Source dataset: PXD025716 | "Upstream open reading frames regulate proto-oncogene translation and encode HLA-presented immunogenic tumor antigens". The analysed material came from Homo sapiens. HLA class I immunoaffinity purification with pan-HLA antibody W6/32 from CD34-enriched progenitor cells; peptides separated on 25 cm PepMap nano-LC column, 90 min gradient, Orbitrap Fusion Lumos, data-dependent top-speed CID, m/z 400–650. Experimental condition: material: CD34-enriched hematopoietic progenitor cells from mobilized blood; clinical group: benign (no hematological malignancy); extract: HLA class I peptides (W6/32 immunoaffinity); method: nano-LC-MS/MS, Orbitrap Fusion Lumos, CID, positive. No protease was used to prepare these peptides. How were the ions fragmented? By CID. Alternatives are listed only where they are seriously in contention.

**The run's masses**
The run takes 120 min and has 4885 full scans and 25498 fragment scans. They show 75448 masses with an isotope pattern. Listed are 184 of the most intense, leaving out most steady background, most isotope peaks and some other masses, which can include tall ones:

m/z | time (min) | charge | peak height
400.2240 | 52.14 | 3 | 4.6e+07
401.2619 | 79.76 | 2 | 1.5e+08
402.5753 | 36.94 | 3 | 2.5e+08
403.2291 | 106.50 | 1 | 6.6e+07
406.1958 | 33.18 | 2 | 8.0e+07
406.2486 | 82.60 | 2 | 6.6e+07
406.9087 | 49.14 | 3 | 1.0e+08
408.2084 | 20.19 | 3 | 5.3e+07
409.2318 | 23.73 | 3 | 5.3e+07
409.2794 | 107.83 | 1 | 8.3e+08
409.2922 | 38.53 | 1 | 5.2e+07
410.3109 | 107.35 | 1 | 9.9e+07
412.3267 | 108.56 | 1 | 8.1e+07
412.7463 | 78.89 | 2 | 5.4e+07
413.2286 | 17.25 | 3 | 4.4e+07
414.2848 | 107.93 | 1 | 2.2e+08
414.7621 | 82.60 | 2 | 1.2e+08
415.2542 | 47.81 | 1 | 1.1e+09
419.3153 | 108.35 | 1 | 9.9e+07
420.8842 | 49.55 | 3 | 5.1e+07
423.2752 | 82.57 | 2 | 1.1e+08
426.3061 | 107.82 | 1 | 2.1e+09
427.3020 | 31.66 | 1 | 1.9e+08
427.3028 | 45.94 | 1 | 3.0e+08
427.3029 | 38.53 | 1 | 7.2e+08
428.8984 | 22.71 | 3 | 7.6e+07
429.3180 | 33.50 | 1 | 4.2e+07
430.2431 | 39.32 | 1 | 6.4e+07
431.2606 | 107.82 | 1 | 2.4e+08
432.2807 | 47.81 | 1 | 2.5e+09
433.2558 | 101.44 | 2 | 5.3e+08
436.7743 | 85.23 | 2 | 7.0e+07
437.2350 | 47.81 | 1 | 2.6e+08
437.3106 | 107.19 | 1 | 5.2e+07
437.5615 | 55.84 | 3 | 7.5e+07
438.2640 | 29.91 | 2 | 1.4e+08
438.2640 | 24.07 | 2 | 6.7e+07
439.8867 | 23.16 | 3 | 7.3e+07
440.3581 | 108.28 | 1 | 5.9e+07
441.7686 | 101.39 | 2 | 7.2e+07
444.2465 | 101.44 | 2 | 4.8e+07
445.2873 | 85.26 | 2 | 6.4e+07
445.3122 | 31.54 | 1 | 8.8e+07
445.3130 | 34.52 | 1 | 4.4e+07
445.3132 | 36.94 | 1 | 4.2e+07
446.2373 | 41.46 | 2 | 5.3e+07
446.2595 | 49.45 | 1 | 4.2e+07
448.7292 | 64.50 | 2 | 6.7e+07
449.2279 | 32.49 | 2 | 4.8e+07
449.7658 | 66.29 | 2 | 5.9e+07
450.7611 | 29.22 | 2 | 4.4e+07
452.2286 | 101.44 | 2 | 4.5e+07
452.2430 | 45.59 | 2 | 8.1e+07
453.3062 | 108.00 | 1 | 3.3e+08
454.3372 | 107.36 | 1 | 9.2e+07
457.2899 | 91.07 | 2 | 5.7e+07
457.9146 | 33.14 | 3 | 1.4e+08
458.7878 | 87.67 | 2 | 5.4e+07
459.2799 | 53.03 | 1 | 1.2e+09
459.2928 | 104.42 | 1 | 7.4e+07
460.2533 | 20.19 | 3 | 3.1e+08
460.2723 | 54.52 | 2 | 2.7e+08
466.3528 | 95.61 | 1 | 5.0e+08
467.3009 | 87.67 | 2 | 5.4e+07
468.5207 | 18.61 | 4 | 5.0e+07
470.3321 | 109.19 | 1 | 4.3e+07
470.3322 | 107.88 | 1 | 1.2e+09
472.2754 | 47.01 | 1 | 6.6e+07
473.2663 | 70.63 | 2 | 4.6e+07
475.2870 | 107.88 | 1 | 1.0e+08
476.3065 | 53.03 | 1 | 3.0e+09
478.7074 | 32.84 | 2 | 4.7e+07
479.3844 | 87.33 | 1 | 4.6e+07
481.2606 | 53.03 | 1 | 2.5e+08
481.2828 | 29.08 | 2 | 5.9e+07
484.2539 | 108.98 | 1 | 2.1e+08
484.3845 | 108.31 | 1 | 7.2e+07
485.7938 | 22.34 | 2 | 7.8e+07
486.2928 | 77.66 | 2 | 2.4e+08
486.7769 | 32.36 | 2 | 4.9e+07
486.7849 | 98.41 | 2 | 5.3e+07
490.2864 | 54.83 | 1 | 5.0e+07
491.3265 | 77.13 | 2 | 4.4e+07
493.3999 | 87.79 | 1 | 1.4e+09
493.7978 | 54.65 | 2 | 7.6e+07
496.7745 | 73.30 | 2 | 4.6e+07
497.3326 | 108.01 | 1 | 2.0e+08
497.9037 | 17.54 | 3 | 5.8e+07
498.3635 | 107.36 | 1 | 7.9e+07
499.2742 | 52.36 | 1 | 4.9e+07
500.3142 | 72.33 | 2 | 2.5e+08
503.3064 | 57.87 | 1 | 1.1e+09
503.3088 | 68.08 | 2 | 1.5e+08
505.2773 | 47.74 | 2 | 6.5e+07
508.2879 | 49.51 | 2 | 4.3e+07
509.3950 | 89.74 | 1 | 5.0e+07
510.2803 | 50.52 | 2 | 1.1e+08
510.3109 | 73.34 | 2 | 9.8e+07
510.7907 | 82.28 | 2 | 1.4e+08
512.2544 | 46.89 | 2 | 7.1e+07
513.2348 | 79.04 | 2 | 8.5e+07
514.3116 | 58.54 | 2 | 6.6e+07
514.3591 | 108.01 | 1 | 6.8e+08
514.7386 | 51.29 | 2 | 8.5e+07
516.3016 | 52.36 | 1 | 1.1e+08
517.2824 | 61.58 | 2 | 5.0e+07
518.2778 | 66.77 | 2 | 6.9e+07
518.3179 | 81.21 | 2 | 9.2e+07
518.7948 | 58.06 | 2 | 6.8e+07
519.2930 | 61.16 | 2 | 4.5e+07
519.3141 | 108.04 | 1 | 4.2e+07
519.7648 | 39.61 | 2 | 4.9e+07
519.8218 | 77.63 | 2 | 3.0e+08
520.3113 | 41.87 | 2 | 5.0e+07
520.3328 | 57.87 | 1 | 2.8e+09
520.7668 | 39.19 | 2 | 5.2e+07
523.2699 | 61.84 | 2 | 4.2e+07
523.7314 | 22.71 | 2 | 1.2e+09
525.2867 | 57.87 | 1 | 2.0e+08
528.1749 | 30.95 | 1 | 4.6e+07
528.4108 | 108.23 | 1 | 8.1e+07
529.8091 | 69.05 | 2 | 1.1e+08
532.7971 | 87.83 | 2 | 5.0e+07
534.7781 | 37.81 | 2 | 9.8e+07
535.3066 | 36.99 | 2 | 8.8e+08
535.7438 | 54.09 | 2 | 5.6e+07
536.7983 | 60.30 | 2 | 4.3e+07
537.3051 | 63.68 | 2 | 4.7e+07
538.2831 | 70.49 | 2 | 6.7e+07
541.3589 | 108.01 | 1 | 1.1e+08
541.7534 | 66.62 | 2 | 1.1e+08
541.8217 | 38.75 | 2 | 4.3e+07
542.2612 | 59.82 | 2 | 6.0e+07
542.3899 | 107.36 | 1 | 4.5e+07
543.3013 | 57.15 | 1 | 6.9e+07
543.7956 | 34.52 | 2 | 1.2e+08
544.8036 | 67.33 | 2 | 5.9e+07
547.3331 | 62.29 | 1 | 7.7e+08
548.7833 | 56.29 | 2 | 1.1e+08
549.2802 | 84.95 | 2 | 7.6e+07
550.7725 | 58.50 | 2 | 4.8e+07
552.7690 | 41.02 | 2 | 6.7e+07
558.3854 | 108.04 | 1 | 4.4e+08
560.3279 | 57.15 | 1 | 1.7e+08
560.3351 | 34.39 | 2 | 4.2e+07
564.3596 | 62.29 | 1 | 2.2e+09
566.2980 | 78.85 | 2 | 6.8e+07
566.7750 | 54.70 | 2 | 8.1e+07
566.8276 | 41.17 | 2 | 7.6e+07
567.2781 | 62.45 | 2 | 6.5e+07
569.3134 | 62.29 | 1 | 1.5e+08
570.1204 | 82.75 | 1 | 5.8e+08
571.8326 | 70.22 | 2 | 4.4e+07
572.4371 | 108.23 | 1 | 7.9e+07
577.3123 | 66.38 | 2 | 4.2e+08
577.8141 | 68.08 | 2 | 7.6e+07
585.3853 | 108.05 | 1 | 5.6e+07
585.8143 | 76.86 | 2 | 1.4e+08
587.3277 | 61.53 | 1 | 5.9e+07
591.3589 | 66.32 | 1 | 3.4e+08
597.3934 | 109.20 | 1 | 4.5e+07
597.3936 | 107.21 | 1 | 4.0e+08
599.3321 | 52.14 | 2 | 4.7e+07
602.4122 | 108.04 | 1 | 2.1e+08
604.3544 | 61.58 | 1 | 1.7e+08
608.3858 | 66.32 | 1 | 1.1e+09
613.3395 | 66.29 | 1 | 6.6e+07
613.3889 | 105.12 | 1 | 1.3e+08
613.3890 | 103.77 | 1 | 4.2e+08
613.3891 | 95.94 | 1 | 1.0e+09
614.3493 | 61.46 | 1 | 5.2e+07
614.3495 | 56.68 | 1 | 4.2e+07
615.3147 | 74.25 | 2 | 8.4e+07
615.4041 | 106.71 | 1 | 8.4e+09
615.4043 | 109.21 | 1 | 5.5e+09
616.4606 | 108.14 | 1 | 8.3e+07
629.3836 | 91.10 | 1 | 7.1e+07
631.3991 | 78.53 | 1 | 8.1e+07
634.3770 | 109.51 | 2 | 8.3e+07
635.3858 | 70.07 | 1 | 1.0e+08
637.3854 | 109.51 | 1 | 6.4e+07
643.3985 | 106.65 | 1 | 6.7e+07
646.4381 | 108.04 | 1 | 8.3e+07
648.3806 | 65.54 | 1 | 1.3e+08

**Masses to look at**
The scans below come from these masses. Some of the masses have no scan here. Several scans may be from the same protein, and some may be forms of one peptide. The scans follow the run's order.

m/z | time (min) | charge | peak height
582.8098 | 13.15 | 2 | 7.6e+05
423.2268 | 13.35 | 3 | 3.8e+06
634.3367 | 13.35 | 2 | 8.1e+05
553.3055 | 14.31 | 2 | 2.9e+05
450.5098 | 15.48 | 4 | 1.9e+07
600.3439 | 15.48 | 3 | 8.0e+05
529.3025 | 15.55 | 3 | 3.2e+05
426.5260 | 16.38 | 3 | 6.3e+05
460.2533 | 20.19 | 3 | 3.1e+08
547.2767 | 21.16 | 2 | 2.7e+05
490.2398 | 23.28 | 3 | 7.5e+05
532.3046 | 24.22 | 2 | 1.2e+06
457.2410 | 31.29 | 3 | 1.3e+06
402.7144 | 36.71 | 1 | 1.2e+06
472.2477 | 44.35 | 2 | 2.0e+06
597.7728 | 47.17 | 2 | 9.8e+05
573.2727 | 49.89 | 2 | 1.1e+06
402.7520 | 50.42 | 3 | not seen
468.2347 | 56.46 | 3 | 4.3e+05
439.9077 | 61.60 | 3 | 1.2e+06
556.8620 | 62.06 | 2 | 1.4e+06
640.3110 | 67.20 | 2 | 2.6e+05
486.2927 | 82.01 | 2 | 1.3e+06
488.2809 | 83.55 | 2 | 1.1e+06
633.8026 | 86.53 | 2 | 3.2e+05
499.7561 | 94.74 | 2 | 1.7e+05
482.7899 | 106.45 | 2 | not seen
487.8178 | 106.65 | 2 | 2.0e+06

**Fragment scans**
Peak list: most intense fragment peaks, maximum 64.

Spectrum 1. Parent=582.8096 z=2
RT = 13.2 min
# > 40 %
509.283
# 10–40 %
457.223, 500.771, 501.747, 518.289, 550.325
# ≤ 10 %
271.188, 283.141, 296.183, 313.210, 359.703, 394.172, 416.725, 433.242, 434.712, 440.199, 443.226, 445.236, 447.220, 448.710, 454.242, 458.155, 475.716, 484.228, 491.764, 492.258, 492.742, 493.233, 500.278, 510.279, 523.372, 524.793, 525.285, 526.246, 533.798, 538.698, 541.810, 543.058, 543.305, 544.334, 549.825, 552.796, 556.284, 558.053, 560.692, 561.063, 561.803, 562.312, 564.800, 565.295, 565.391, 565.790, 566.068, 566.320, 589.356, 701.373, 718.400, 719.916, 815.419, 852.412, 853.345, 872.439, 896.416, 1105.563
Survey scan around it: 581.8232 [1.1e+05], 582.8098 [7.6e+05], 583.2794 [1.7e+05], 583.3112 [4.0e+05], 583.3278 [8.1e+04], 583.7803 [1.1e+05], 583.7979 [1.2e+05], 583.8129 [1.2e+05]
What it could be:
- RRYLENGKE (confidence 99%)
Source protein: HLA class I histocompatibility antigen, C alpha chain (HLA-C, P10321) (or a close relative)
Assignments: 509.283 b8^2, 500.771 b8-NH3^2, 701.373 b5-NH3, 718.400 b5, 872.439 b7-NH3, 447.220 y4, 359.703 b5^2, 445.236 b7^2, 500.278 b8-H2O^2, 313.210 b2, 589.356 b4, 852.412 y7, 416.725 b6^2, 815.419 b6-NH3, 296.183 b2-NH3

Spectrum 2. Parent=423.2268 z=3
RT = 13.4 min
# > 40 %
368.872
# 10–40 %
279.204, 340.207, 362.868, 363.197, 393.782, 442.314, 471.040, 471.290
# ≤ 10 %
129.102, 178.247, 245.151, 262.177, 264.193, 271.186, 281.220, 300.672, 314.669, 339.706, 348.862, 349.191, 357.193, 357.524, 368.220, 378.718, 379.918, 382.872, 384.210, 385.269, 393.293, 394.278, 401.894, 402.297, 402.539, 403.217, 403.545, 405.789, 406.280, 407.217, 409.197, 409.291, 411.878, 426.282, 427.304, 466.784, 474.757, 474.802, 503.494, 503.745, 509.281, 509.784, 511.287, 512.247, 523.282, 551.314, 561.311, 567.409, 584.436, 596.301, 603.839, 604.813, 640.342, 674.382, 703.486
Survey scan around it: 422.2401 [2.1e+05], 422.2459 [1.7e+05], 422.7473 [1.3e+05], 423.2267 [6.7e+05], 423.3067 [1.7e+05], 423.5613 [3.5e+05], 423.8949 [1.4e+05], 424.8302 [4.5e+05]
What it could be:
- RRWEKSSRY (confidence 90%)
Source protein: Pre-mRNA-splicing factor CWC22 homolog (CWC22, Q9HCG8)
Assignments: 471.290 a3, 512.247 y4, 314.669 b4^2, 640.342 y5, 378.718 b5^2

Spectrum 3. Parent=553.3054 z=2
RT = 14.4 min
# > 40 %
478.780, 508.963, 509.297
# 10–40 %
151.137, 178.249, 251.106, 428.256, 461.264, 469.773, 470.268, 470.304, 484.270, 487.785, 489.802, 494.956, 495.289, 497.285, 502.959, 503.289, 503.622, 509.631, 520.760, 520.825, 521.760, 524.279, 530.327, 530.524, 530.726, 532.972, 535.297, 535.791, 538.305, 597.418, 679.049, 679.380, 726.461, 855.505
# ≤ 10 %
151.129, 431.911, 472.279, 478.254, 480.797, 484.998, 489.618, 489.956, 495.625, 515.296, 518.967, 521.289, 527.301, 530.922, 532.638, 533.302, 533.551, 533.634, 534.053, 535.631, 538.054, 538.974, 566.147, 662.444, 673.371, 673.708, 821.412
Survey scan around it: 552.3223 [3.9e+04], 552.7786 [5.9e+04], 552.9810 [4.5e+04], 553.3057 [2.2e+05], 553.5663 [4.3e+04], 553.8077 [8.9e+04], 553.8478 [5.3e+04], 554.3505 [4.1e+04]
What it could be:
- KRKALEETM (confidence 99%)
Source protein: ABI gene family member 3 (ABI3, Q9P2A4)
Assignments: 478.780 b8^2, 726.461 b6, 469.773 b8-H2O^2, 855.505 b7, 428.256 b7^2, 470.268 b8-NH3^2, 597.418 b5, 251.106 y2, 821.412 y7

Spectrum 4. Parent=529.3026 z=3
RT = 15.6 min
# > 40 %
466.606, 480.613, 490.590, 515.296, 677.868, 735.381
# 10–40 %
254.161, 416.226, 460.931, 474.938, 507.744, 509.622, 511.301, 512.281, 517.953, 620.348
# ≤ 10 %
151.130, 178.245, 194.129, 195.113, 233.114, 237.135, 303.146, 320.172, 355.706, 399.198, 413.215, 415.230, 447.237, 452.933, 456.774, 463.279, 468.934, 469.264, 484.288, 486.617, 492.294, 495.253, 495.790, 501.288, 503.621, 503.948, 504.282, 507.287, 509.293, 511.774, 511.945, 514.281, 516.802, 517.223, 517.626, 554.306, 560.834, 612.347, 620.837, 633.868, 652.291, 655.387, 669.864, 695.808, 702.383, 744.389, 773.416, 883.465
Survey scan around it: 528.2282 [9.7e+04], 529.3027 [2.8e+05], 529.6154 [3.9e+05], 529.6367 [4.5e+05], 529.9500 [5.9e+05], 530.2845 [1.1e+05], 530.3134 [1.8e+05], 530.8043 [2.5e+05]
What it could be:
- YRPRFRRGPPRQ (confidence 90%)
Source protein: Y-box-binding protein 1 (YBX1, P67809)
Assignments: 633.868 y10^2, 554.306 y5, 303.146 b2-NH3, 355.706 y6^2, 320.172 b2, 507.287 y8^2, 702.383 b5-H2O, 516.802 b7^2

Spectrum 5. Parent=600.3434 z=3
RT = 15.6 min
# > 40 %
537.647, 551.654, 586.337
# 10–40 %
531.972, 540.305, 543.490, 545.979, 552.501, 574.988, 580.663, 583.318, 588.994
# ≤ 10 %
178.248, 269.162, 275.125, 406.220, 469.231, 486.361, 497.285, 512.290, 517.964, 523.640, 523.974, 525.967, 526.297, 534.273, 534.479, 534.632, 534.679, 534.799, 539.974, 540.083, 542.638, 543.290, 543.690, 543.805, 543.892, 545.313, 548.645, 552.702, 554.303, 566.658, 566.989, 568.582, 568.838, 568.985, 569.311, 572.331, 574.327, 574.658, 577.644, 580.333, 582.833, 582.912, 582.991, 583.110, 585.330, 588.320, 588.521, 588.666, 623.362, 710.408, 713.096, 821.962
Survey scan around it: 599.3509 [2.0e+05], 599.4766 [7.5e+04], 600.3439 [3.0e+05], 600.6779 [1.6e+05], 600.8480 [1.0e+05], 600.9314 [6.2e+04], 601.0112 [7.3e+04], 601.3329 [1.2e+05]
What it could be:
- RGYRPRFRRGPPRQ (confidence 90%)
Source protein: Y-box-binding protein 1 (YBX1, P67809)
Assignments: 554.303 y5, 821.962 y13^2, 710.408 y6, 545.313 b8^2, 623.362 b9^2, 497.285 y4

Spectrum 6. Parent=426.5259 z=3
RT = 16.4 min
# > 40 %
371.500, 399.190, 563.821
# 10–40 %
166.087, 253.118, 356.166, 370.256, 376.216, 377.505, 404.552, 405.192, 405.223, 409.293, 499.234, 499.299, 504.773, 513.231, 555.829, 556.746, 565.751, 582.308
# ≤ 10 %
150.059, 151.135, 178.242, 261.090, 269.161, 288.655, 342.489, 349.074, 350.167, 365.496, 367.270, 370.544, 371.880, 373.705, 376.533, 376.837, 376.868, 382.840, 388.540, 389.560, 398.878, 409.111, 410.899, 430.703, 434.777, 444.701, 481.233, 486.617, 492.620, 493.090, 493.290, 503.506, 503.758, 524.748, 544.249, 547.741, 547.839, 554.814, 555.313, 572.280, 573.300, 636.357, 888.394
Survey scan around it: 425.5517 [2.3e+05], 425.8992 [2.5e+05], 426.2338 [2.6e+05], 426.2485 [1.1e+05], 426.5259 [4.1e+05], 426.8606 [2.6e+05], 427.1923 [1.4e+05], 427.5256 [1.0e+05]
What it could be:
- HRFYM(+15.99)HHSF (confidence 90%)
Source protein: Cyclin-T2 (CCNT2, O60583)
Assignments: 405.192 prec-CH4SO^3, 556.746 b8^2, 513.231 b7^2, 166.087 y1, 253.118 y2, 444.701 b6^2, 547.741 b8-H2O^2, 888.394 b6

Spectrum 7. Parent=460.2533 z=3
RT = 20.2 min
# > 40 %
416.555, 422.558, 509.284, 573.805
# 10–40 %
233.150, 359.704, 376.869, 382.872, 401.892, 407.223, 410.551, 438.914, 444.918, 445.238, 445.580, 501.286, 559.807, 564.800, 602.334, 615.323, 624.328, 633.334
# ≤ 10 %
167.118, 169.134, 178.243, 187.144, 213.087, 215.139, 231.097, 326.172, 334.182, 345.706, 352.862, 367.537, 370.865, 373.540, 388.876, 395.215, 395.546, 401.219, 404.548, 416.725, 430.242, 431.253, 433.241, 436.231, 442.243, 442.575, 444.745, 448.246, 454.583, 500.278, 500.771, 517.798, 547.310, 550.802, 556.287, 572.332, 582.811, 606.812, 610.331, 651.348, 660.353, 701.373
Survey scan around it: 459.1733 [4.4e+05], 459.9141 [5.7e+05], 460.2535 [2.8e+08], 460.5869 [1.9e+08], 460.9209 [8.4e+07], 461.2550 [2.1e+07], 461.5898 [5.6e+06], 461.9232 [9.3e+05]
Against scan 1, the neutral mass is about 214.13 Da heavier. Shared peaks include scan 1's b5^2, b6^2, b7^2 and b8^2.
What it could be:
- RRYLENGKETL (confidence 99%)
Source protein: HLA class I histocompatibility antigen, C alpha chain (HLA-C, P10321) (or a close relative)
Assignments: 509.284 b8^2, 573.805 b9^2, 564.800 b9-H2O^2, 615.323 b10-H2O^2, 445.238 b7^2, 359.704 b5^2, 233.150 y2, 624.328 b10^2, 500.771 b8-NH3^2, 416.725 b6^2, 572.332 b4-NH3, 215.139 y2-H2O, 701.373 b5-NH3, 213.087 ET-H2O internal, 500.278 b8-H2O^2, 231.097 ET internal, 436.231 b7-H2O^2, 547.310 y5

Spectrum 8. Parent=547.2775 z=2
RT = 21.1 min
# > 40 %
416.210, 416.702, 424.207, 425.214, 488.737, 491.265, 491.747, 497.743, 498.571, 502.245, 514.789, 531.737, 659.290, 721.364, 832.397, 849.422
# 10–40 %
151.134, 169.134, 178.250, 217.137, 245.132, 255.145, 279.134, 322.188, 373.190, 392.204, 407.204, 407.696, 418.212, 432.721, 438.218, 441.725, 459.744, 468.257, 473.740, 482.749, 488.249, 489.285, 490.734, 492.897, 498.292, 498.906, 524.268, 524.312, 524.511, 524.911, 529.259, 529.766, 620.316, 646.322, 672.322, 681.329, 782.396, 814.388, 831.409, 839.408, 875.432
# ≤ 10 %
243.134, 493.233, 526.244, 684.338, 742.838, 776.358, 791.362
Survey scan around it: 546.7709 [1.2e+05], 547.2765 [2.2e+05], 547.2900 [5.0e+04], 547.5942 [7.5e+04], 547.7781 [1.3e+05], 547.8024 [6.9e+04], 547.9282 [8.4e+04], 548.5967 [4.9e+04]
What it could be:
- LMQTEVHHV (confidence 99%)
Source protein: Rho guanine nucleotide exchange factor 18 (ARHGEF18, Q6ZSZ5)
Assignments: 721.364 y6, 416.702 y7-NH3^2, 416.210 y7-H2O^2, 849.422 y7, 832.397 y7-NH3, 425.214 y7^2, 488.737 b8^2, 490.734 y8^2, 392.204 y3, 831.409 y7-H2O, 217.137 a2, 255.145 y2, 620.316 y5, 839.408 b7, 245.132 b2, 373.190 b3, 684.338 b6-H2O

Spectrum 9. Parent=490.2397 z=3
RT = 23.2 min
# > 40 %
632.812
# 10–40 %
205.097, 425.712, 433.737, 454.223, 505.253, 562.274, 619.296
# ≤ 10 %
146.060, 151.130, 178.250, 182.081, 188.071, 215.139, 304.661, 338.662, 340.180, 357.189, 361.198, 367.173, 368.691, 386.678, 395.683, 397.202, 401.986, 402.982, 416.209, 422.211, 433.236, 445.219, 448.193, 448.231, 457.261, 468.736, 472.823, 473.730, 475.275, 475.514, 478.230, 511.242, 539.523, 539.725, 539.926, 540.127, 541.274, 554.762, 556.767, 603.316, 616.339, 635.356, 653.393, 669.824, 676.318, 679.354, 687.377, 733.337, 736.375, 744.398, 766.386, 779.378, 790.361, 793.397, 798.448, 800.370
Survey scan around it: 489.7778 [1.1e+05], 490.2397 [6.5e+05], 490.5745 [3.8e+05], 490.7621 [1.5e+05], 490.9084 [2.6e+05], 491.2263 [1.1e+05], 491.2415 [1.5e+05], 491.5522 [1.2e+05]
What it could be:
- REAPGPAGGGGGGSRW (confidence 98%)
Source protein: Telomerase RNA component interacting RNase (TRIR, Q9BQ61)
Assignments: 632.812 b15^2, 454.223 b11^2, 425.712 b10^2, 205.097 y1, 562.274 y5, 619.296 y6, 505.253 y4, 397.202 b9^2, 554.762 b14^2, 395.683 y9^2, 511.242 b13^2, 368.691 b8^2, 679.354 b7, 556.767 y13^2, 448.231 y3, 676.318 y7, 736.375 b8, 367.173 y8^2, 790.361 y9, 338.662 y7^2, 733.337 y8, 340.180 b7^2, 361.198 y2, 793.397 b9, 357.189 b3, 473.730 b12-H2O^2, 386.678 y9-H2O^2, 304.661 b6^2, 445.219 b11-H2O^2

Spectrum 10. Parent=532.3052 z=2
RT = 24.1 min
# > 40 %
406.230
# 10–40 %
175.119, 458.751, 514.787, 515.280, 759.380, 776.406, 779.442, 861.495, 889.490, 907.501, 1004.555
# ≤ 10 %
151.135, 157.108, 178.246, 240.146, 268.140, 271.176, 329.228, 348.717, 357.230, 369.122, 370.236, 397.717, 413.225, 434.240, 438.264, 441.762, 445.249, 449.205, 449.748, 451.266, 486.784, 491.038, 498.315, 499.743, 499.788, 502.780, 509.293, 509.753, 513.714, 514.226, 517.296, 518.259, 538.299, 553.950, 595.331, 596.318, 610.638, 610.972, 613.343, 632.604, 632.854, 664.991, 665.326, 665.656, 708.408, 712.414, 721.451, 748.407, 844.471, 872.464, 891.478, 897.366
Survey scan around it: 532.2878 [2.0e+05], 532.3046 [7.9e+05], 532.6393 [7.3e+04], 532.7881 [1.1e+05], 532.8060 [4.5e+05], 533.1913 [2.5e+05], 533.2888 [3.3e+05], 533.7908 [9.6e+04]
What it could be:
- RQAGLSYIR (confidence 99%)
Source protein: ATP synthase subunit epsilon-like protein, mitochondrial (ATP5F1EP2, Q5VTU8) (or a close relative)
Assignments: 889.490 b8, 907.501 y8, 776.406 b7, 779.442 y7, 861.495 a8, 175.119 y1, 759.380 b7-NH3, 872.464 b8-NH3, 613.343 b6, 708.408 y6, 595.331 b6-H2O, 748.407 a7, 268.140 b2-NH3, 271.176 y2-NH3, 157.108 y1-H2O, 451.266 y3, 538.299 y4, 596.318 b6-NH3, 434.240 y3-NH3, 445.249 b8^2, 413.225 b4

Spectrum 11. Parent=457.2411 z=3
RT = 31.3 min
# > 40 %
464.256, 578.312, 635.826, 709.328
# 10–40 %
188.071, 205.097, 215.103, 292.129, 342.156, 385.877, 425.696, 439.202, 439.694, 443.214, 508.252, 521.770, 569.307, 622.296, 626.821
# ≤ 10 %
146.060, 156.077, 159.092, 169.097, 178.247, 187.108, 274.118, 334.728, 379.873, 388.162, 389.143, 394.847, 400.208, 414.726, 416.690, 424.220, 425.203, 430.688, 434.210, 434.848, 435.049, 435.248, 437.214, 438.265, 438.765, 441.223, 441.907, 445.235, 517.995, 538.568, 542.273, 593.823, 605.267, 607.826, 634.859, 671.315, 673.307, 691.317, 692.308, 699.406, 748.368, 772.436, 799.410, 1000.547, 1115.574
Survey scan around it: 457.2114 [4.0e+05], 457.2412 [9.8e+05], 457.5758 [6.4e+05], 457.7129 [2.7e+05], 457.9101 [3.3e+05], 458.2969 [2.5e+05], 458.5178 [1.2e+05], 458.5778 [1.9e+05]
What it could be:
- VDLDKKETVWH (confidence 99%)
Source protein: HLA class II histocompatibility antigen, DP alpha 1 chain (HLA-DPA1, P20036)
Assignments: 578.312 y9^2, 635.826 y10^2, 464.256 y7^2, 521.770 y8^2, 215.103 b2, 443.214 b4, 385.877 y9^3, 626.821 y10-H2O^2, 569.307 y9-H2O^2, 342.156 y2, 156.077 y1, 542.273 y4, 187.108 a2, 671.315 y5, 424.220 y10^3, 799.410 y6, 607.826 b10^2, 425.203 b4-H2O, 414.726 b7^2, 441.223 y3, 699.406 b6, 400.208 y6^2, 159.092 W immonium

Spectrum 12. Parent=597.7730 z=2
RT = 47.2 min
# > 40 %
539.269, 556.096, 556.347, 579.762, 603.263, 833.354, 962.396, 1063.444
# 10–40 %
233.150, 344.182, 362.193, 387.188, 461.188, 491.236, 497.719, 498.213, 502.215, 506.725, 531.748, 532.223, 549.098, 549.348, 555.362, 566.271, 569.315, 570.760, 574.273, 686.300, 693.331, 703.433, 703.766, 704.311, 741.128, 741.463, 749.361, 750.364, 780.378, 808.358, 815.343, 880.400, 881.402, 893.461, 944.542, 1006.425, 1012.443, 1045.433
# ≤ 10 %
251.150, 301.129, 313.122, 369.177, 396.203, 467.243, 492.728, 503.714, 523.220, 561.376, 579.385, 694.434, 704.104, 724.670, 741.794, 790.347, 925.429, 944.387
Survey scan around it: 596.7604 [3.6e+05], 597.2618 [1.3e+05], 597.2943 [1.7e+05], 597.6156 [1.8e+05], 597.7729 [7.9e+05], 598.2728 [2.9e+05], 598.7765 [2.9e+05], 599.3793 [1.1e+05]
What it could be:
- GLSEDTTEETL (confidence 99%)
Source protein: Nucleolin (NCL, P19338)
Assignments: 833.354 b8, 1063.444 b10, 962.396 b9, 603.263 b6, 808.358 y7, 362.193 y3, 704.311 b7, 491.236 y4, 574.273 y5-H2O, 693.331 y6, 502.215 b5, 233.150 y2, 1045.433 b10-H2O, 1006.425 y9-H2O, 461.188 TTEE internal, 387.188 b4, 815.343 b8-H2O, 344.182 y3-H2O, 686.300 b7-H2O, 369.177 b4-H2O, 944.387 b9-H2O, 790.347 y7-H2O

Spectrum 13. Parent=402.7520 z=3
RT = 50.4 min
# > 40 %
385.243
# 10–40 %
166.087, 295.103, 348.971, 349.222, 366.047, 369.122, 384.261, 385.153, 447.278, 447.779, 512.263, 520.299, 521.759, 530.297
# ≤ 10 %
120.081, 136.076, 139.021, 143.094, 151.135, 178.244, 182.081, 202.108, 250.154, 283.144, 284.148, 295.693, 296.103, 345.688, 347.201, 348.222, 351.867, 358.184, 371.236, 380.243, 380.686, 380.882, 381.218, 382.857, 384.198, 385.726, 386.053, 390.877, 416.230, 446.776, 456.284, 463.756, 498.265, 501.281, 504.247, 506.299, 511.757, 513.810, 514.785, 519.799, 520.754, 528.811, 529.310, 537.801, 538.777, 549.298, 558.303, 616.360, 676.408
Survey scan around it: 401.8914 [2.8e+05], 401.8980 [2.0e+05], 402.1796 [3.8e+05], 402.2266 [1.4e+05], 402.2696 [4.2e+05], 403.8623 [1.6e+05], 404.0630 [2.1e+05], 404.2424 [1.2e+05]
What it could be: unknown

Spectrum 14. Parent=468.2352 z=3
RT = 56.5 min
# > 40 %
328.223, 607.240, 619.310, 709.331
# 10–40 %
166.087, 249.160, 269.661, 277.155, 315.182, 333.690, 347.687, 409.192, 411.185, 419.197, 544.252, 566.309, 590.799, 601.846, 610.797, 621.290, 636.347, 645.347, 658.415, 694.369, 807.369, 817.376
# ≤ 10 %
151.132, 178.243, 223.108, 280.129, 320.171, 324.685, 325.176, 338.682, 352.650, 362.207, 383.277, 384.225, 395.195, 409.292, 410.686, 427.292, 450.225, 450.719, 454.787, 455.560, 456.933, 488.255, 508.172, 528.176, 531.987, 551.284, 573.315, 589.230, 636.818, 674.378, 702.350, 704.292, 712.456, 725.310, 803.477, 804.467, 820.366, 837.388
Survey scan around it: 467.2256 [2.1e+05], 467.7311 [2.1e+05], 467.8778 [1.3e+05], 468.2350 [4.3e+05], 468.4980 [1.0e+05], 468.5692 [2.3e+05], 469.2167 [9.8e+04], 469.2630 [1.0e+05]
What it could be:
- YRFVQGKDWGF (confidence 99%)
Source protein: Speckle-type POZ protein-like (SPOPL, Q6IQ16) (or a close relative)
Assignments: 619.310 b10^2, 709.331 y6, 347.687 b5^2, 566.309 b4, 166.087 y1, 409.192 y3, 694.369 b5, 419.197 y7^2, 590.799 b9^2, 610.797 b10-NH3^2, 820.366 y7-NH3, 320.171 b2, 223.108 y2, 837.388 y7, 410.686 y7-NH3^2, 338.682 b5-H2O^2
Further peaks fit a co-eluting peptide: SM(+15.99)SADVPLV (2+, m/z 467.73): 328.223 y3, 427.292 y4, 508.172 b5, 607.240 b6, 704.292 b7, 817.376 b8

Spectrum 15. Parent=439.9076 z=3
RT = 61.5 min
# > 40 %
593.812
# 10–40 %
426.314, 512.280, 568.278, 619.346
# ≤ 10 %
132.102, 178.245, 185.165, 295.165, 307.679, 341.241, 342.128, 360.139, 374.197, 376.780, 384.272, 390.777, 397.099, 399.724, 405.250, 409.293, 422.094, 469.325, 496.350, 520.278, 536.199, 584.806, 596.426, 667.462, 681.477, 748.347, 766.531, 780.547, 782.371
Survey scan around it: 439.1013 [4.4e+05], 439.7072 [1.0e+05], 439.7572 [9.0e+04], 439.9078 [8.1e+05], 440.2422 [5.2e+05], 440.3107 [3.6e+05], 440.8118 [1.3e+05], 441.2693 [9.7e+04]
What it could be:
- KYLDVKFEYL (confidence 99%)
Source protein: PRKCA-binding protein (PICK1, Q9NRD5)
Assignments: 593.812 b9^2, 619.346 b5, 568.278 KFEY internal, 512.280 b8^2, 584.806 b9-H2O^2, 520.278 b4, 399.724 y6^2, 295.165 y2, 132.102 y1, 405.250 b3

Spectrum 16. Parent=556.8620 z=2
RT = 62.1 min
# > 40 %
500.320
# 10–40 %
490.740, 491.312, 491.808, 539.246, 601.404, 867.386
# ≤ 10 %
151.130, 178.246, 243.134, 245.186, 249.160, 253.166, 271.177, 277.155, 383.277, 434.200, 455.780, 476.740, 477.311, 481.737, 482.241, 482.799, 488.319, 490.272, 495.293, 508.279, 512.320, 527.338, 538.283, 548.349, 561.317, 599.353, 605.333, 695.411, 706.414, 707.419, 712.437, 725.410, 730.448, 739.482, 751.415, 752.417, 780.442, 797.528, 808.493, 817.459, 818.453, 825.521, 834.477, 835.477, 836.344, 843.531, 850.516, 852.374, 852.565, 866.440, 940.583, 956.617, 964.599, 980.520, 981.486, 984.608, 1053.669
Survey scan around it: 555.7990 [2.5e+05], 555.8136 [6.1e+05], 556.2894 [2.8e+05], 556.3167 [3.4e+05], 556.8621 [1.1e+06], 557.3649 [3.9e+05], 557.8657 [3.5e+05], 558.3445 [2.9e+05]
What it could be: not identified

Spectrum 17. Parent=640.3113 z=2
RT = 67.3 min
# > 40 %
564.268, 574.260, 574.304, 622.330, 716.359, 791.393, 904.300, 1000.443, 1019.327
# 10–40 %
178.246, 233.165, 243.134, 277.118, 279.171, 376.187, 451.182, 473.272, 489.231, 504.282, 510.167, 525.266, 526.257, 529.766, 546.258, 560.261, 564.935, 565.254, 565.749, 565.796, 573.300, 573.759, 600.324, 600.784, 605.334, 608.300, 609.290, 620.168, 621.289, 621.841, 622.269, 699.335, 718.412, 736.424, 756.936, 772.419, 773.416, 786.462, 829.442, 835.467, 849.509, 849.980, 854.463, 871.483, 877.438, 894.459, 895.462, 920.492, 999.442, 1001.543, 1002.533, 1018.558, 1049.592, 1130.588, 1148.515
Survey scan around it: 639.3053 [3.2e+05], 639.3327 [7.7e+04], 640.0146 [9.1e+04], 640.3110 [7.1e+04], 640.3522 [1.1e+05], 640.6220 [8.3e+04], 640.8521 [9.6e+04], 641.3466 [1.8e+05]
What it could be:
- TYADIGGLDNQI (confidence 90%)
Source protein: 26S proteasome regulatory subunit 4 (PSMC1, P62191)
Assignments: 716.359 y7, 564.268 b5, 791.393 b8, 829.442 y8, 1148.515 b11, 489.231 y4, 451.182 b4, 546.258 b5-H2O, 243.134 y2-NH3, 699.335 y7-NH3, 621.289 b6

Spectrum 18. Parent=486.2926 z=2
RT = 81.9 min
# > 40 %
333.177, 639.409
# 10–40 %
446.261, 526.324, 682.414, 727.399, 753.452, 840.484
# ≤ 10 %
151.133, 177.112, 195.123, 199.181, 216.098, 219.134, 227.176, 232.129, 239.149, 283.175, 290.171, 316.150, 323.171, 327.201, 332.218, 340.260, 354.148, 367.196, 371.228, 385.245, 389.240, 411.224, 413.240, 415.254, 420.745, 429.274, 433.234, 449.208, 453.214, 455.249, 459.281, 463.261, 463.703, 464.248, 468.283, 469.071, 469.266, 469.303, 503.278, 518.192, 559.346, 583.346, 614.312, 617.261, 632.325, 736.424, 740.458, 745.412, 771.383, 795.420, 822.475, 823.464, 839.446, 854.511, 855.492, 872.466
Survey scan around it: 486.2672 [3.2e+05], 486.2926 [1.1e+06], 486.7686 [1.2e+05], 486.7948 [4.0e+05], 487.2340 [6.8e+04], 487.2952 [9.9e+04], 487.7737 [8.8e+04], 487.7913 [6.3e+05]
What it could be:
- AEVLILNSI (confidence 90%)
Assignments: 639.409 b6, 333.177 y3, 526.324 b5, 446.261 y4, 753.452 b7, 840.484 b8, 559.346 y5, 219.134 y2, 413.240 b4, 736.424 b7-NH3, 822.475 b8-H2O, 823.464 b8-NH3, 316.150 y3-NH3, 385.245 a4
Further peaks fit a co-eluting peptide: LLIENVASL (2+, m/z 486.29): 227.176 b2, 290.171 y3, 340.260 b3, 389.240 y4, 469.303 b4, 583.346 b5, 632.325 y6, 682.414 b6, 745.412 y7

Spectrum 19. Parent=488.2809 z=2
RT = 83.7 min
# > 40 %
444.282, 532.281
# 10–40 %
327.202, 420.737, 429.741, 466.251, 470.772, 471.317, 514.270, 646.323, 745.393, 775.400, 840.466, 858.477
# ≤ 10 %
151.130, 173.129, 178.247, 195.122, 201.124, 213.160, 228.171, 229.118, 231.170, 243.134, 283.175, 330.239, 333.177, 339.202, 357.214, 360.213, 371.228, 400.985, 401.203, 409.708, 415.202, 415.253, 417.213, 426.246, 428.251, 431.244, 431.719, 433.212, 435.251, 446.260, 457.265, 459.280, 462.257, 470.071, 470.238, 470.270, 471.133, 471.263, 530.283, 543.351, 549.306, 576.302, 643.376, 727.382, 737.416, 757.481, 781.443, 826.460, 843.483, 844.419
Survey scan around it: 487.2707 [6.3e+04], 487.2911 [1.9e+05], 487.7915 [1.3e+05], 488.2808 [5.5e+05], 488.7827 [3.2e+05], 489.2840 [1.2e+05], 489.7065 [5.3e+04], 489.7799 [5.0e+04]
What it could be:
- SMTLVNVLV (confidence 99%)
Source protein: Armadillo repeat-containing protein 8 (ARMC8, Q8IUR7)
Assignments: 532.281 b5, 444.282 y4, 858.477 b8, 745.393 b7, 514.270 b5-H2O, 646.323 b6, 327.202 LVN internal, 840.466 b8-H2O, 330.239 y3, 231.170 y2, 543.351 y5, 433.212 b4, 727.382 b7-H2O, 415.202 b4-H2O, 757.481 y7, 213.160 y2-H2O, 428.251 TLVN internal

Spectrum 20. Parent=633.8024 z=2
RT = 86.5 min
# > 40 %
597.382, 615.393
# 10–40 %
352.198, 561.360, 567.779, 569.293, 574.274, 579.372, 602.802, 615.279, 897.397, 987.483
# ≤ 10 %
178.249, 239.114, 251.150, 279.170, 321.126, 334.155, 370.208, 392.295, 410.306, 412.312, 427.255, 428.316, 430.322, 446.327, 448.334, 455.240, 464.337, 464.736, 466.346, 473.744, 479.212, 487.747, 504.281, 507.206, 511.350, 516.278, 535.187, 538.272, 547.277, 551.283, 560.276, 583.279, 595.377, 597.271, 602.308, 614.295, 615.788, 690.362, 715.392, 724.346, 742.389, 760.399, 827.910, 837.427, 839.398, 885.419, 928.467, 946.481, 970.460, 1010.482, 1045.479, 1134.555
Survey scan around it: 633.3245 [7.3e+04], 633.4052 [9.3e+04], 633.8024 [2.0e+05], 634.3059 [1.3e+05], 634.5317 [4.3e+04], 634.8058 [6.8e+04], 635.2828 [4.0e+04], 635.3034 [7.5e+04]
What it could be:
- (+42.01)-MFWKFDLHT (confidence 99%)
Source protein: Serine/threonine-protein phosphatase 6 regulatory subunit 1 (PPP6R1, Q9UPN7)
Assignments: 897.397 b6, 574.274 b8^2, 352.198 y3-H2O, 547.277 y8^2, 760.399 y6, 538.272 y8-H2O^2, 614.295 y5-H2O, 370.208 y3, 1010.482 b7, 946.481 y7, 742.389 y6-H2O, 507.206 b3, 321.126 b2, 473.744 y7^2, 464.736 y7-H2O^2, 479.212 a3, 928.467 y7-H2O, 504.281 KFDL internal, 239.114 y2-H2O

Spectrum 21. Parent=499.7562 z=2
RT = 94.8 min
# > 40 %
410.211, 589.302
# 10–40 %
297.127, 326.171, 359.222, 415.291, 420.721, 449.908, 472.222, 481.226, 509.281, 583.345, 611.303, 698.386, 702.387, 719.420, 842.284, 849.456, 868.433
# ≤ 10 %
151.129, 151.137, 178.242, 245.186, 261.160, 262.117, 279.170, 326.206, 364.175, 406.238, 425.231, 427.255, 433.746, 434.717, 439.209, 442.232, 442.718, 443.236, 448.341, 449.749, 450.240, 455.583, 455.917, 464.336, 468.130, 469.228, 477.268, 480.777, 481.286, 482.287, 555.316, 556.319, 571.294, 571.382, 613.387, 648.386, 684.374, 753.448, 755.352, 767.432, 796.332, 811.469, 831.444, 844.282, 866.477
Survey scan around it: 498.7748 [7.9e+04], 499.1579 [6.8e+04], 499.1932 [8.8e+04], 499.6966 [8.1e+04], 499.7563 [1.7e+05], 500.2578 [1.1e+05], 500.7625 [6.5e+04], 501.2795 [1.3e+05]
What it could be:
- SMASLVIFM (confidence 99%)
Source protein: E3 ubiquitin-protein ligase AMFR (AMFR, Q9UKV5)
Assignments: 589.302 b6, 410.211 y3, 702.387 b7, 297.127 y2, 509.281 y4, 472.222 b5-H2O, 849.456 b8, 571.294 b6-H2O, 684.374 b7-H2O, 831.444 b8-H2O

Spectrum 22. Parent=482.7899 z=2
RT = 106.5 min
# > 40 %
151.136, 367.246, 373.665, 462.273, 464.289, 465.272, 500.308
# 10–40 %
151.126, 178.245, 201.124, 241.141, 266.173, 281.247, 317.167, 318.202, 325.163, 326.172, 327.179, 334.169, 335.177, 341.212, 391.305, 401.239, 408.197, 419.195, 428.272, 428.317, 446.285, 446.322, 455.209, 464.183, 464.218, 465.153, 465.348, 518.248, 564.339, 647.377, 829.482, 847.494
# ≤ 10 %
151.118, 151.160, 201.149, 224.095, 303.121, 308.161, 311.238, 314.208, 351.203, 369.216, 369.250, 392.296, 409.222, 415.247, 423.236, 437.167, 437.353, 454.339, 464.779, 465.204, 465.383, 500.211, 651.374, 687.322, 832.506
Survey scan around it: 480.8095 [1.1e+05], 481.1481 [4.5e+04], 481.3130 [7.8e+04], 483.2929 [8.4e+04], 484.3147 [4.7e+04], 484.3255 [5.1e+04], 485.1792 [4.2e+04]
What it could be:
- SLLSVFSLV (confidence 99%)
Source protein: Guanylate cyclase soluble subunit beta-1 (GUCY1B1, Q02153)
Assignments: 465.272 y4, 500.308 b5, 847.494 b8, 647.377 b6, 318.202 y3, 829.482 b8-H2O, 401.239 b4, 201.124 b2, 564.339 y5, 314.208 b3, 651.374 y6

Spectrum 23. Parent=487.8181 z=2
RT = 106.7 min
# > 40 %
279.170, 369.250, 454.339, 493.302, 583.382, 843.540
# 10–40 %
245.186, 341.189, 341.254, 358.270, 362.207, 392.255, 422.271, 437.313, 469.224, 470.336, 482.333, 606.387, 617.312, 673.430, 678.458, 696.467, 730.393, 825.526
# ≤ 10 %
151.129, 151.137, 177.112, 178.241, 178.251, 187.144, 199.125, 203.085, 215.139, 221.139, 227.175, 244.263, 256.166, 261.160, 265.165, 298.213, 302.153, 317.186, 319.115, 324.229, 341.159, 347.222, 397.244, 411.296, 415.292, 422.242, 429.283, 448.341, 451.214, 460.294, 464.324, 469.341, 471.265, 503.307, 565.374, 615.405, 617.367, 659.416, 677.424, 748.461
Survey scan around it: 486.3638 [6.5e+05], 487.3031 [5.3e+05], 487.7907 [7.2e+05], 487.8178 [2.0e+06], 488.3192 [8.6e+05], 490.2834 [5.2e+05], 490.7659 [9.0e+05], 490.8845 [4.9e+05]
What it could be:
- ILAALTIFL (confidence 99%)
Source protein: Serine-protein kinase ATM (ATM, Q13315)
Assignments: 493.302 y4, 279.170 y2, 369.250 b4, 454.339 a5, 843.540 b8, 583.382 b6, 392.255 y3, 696.467 b7, 362.207 TIF internal, 678.458 b7-H2O, 825.526 b8-H2O, 606.387 y5, 482.333 b5, 341.254 a4, 565.374 b6-H2O, 261.160 y2-H2O, 256.166 LAA internal, 227.175 b2, 298.213 b3, 659.416 y6-H2O, 677.424 y6, 187.144 LT-CO internal, 215.139 LT internal, 748.461 y7, 464.324 b5-H2O
Further peaks fit a co-eluting peptide: AMVPFAILL (2+, m/z 487.79): 203.085 b2, 245.186 y2, 302.153 b3, 358.270 y3, 617.312 b6, 673.430 y6, 730.393 b7

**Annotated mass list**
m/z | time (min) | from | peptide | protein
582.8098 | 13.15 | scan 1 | RRYLENGKE | HLA-C (or a close relative)
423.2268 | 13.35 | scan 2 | RRWEKSSRY | CWC22
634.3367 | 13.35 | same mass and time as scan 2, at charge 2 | RRWEKSSRY | CWC22
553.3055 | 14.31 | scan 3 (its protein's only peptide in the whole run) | KRKALEETM | ABI3 (rests on one peptide)
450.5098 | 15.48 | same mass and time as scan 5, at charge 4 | RGYRPRFRRGPPRQ | YBX1
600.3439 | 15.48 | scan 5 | RGYRPRFRRGPPRQ | YBX1
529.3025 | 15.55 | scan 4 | YRPRFRRGPPRQ | YBX1
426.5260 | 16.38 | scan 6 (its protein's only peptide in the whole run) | HRFYM(+15.99)HHSF | CCNT2 (rests on one peptide)
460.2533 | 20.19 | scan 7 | RRYLENGKETL | HLA-C (or a close relative)
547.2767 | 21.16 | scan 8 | LMQTEVHHV | ARHGEF18
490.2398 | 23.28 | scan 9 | REAPGPAGGGGGGSRW | TRIR
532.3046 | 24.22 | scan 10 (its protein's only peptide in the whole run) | RQAGLSYIR | ATP5F1EP2 (or a close relative) (rests on one peptide)
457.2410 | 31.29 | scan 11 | VDLDKKETVWH | HLA-DPA1
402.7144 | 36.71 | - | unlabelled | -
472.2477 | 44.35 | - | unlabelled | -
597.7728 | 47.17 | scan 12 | GLSEDTTEETL | NCL
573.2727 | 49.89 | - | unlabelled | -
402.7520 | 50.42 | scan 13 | unlabelled | -
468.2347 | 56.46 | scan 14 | YRFVQGKDWGF | SPOPL (or a close relative)
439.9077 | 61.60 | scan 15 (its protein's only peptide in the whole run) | KYLDVKFEYL | PICK1 (rests on one peptide)
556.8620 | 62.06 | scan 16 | unlabelled | -
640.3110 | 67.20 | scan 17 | TYADIGGLDNQI | PSMC1
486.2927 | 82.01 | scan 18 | AEVLILNSI | -
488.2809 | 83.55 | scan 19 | SMTLVNVLV | ARMC8
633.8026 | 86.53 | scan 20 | (+42.01)-MFWKFDLHT | PPP6R1
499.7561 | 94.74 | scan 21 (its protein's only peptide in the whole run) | SMASLVIFM | AMFR (rests on one peptide)
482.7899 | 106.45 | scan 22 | SLLSVFSLV | GUCY1B1
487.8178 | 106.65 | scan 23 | ILAALTIFL | ATM

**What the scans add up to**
- Scans 1 and 7: 2 peptides of HLA class I histocompatibility antigen, C alpha chain (HLA-C, P10321). These scans cover residues 193-203 of its 366 residues. Each could also come from a close relative.
- Scans 4 and 5: 2 peptides of Y-box-binding protein 1 (YBX1, P67809). These scans cover residues 239-252 of its 324 residues.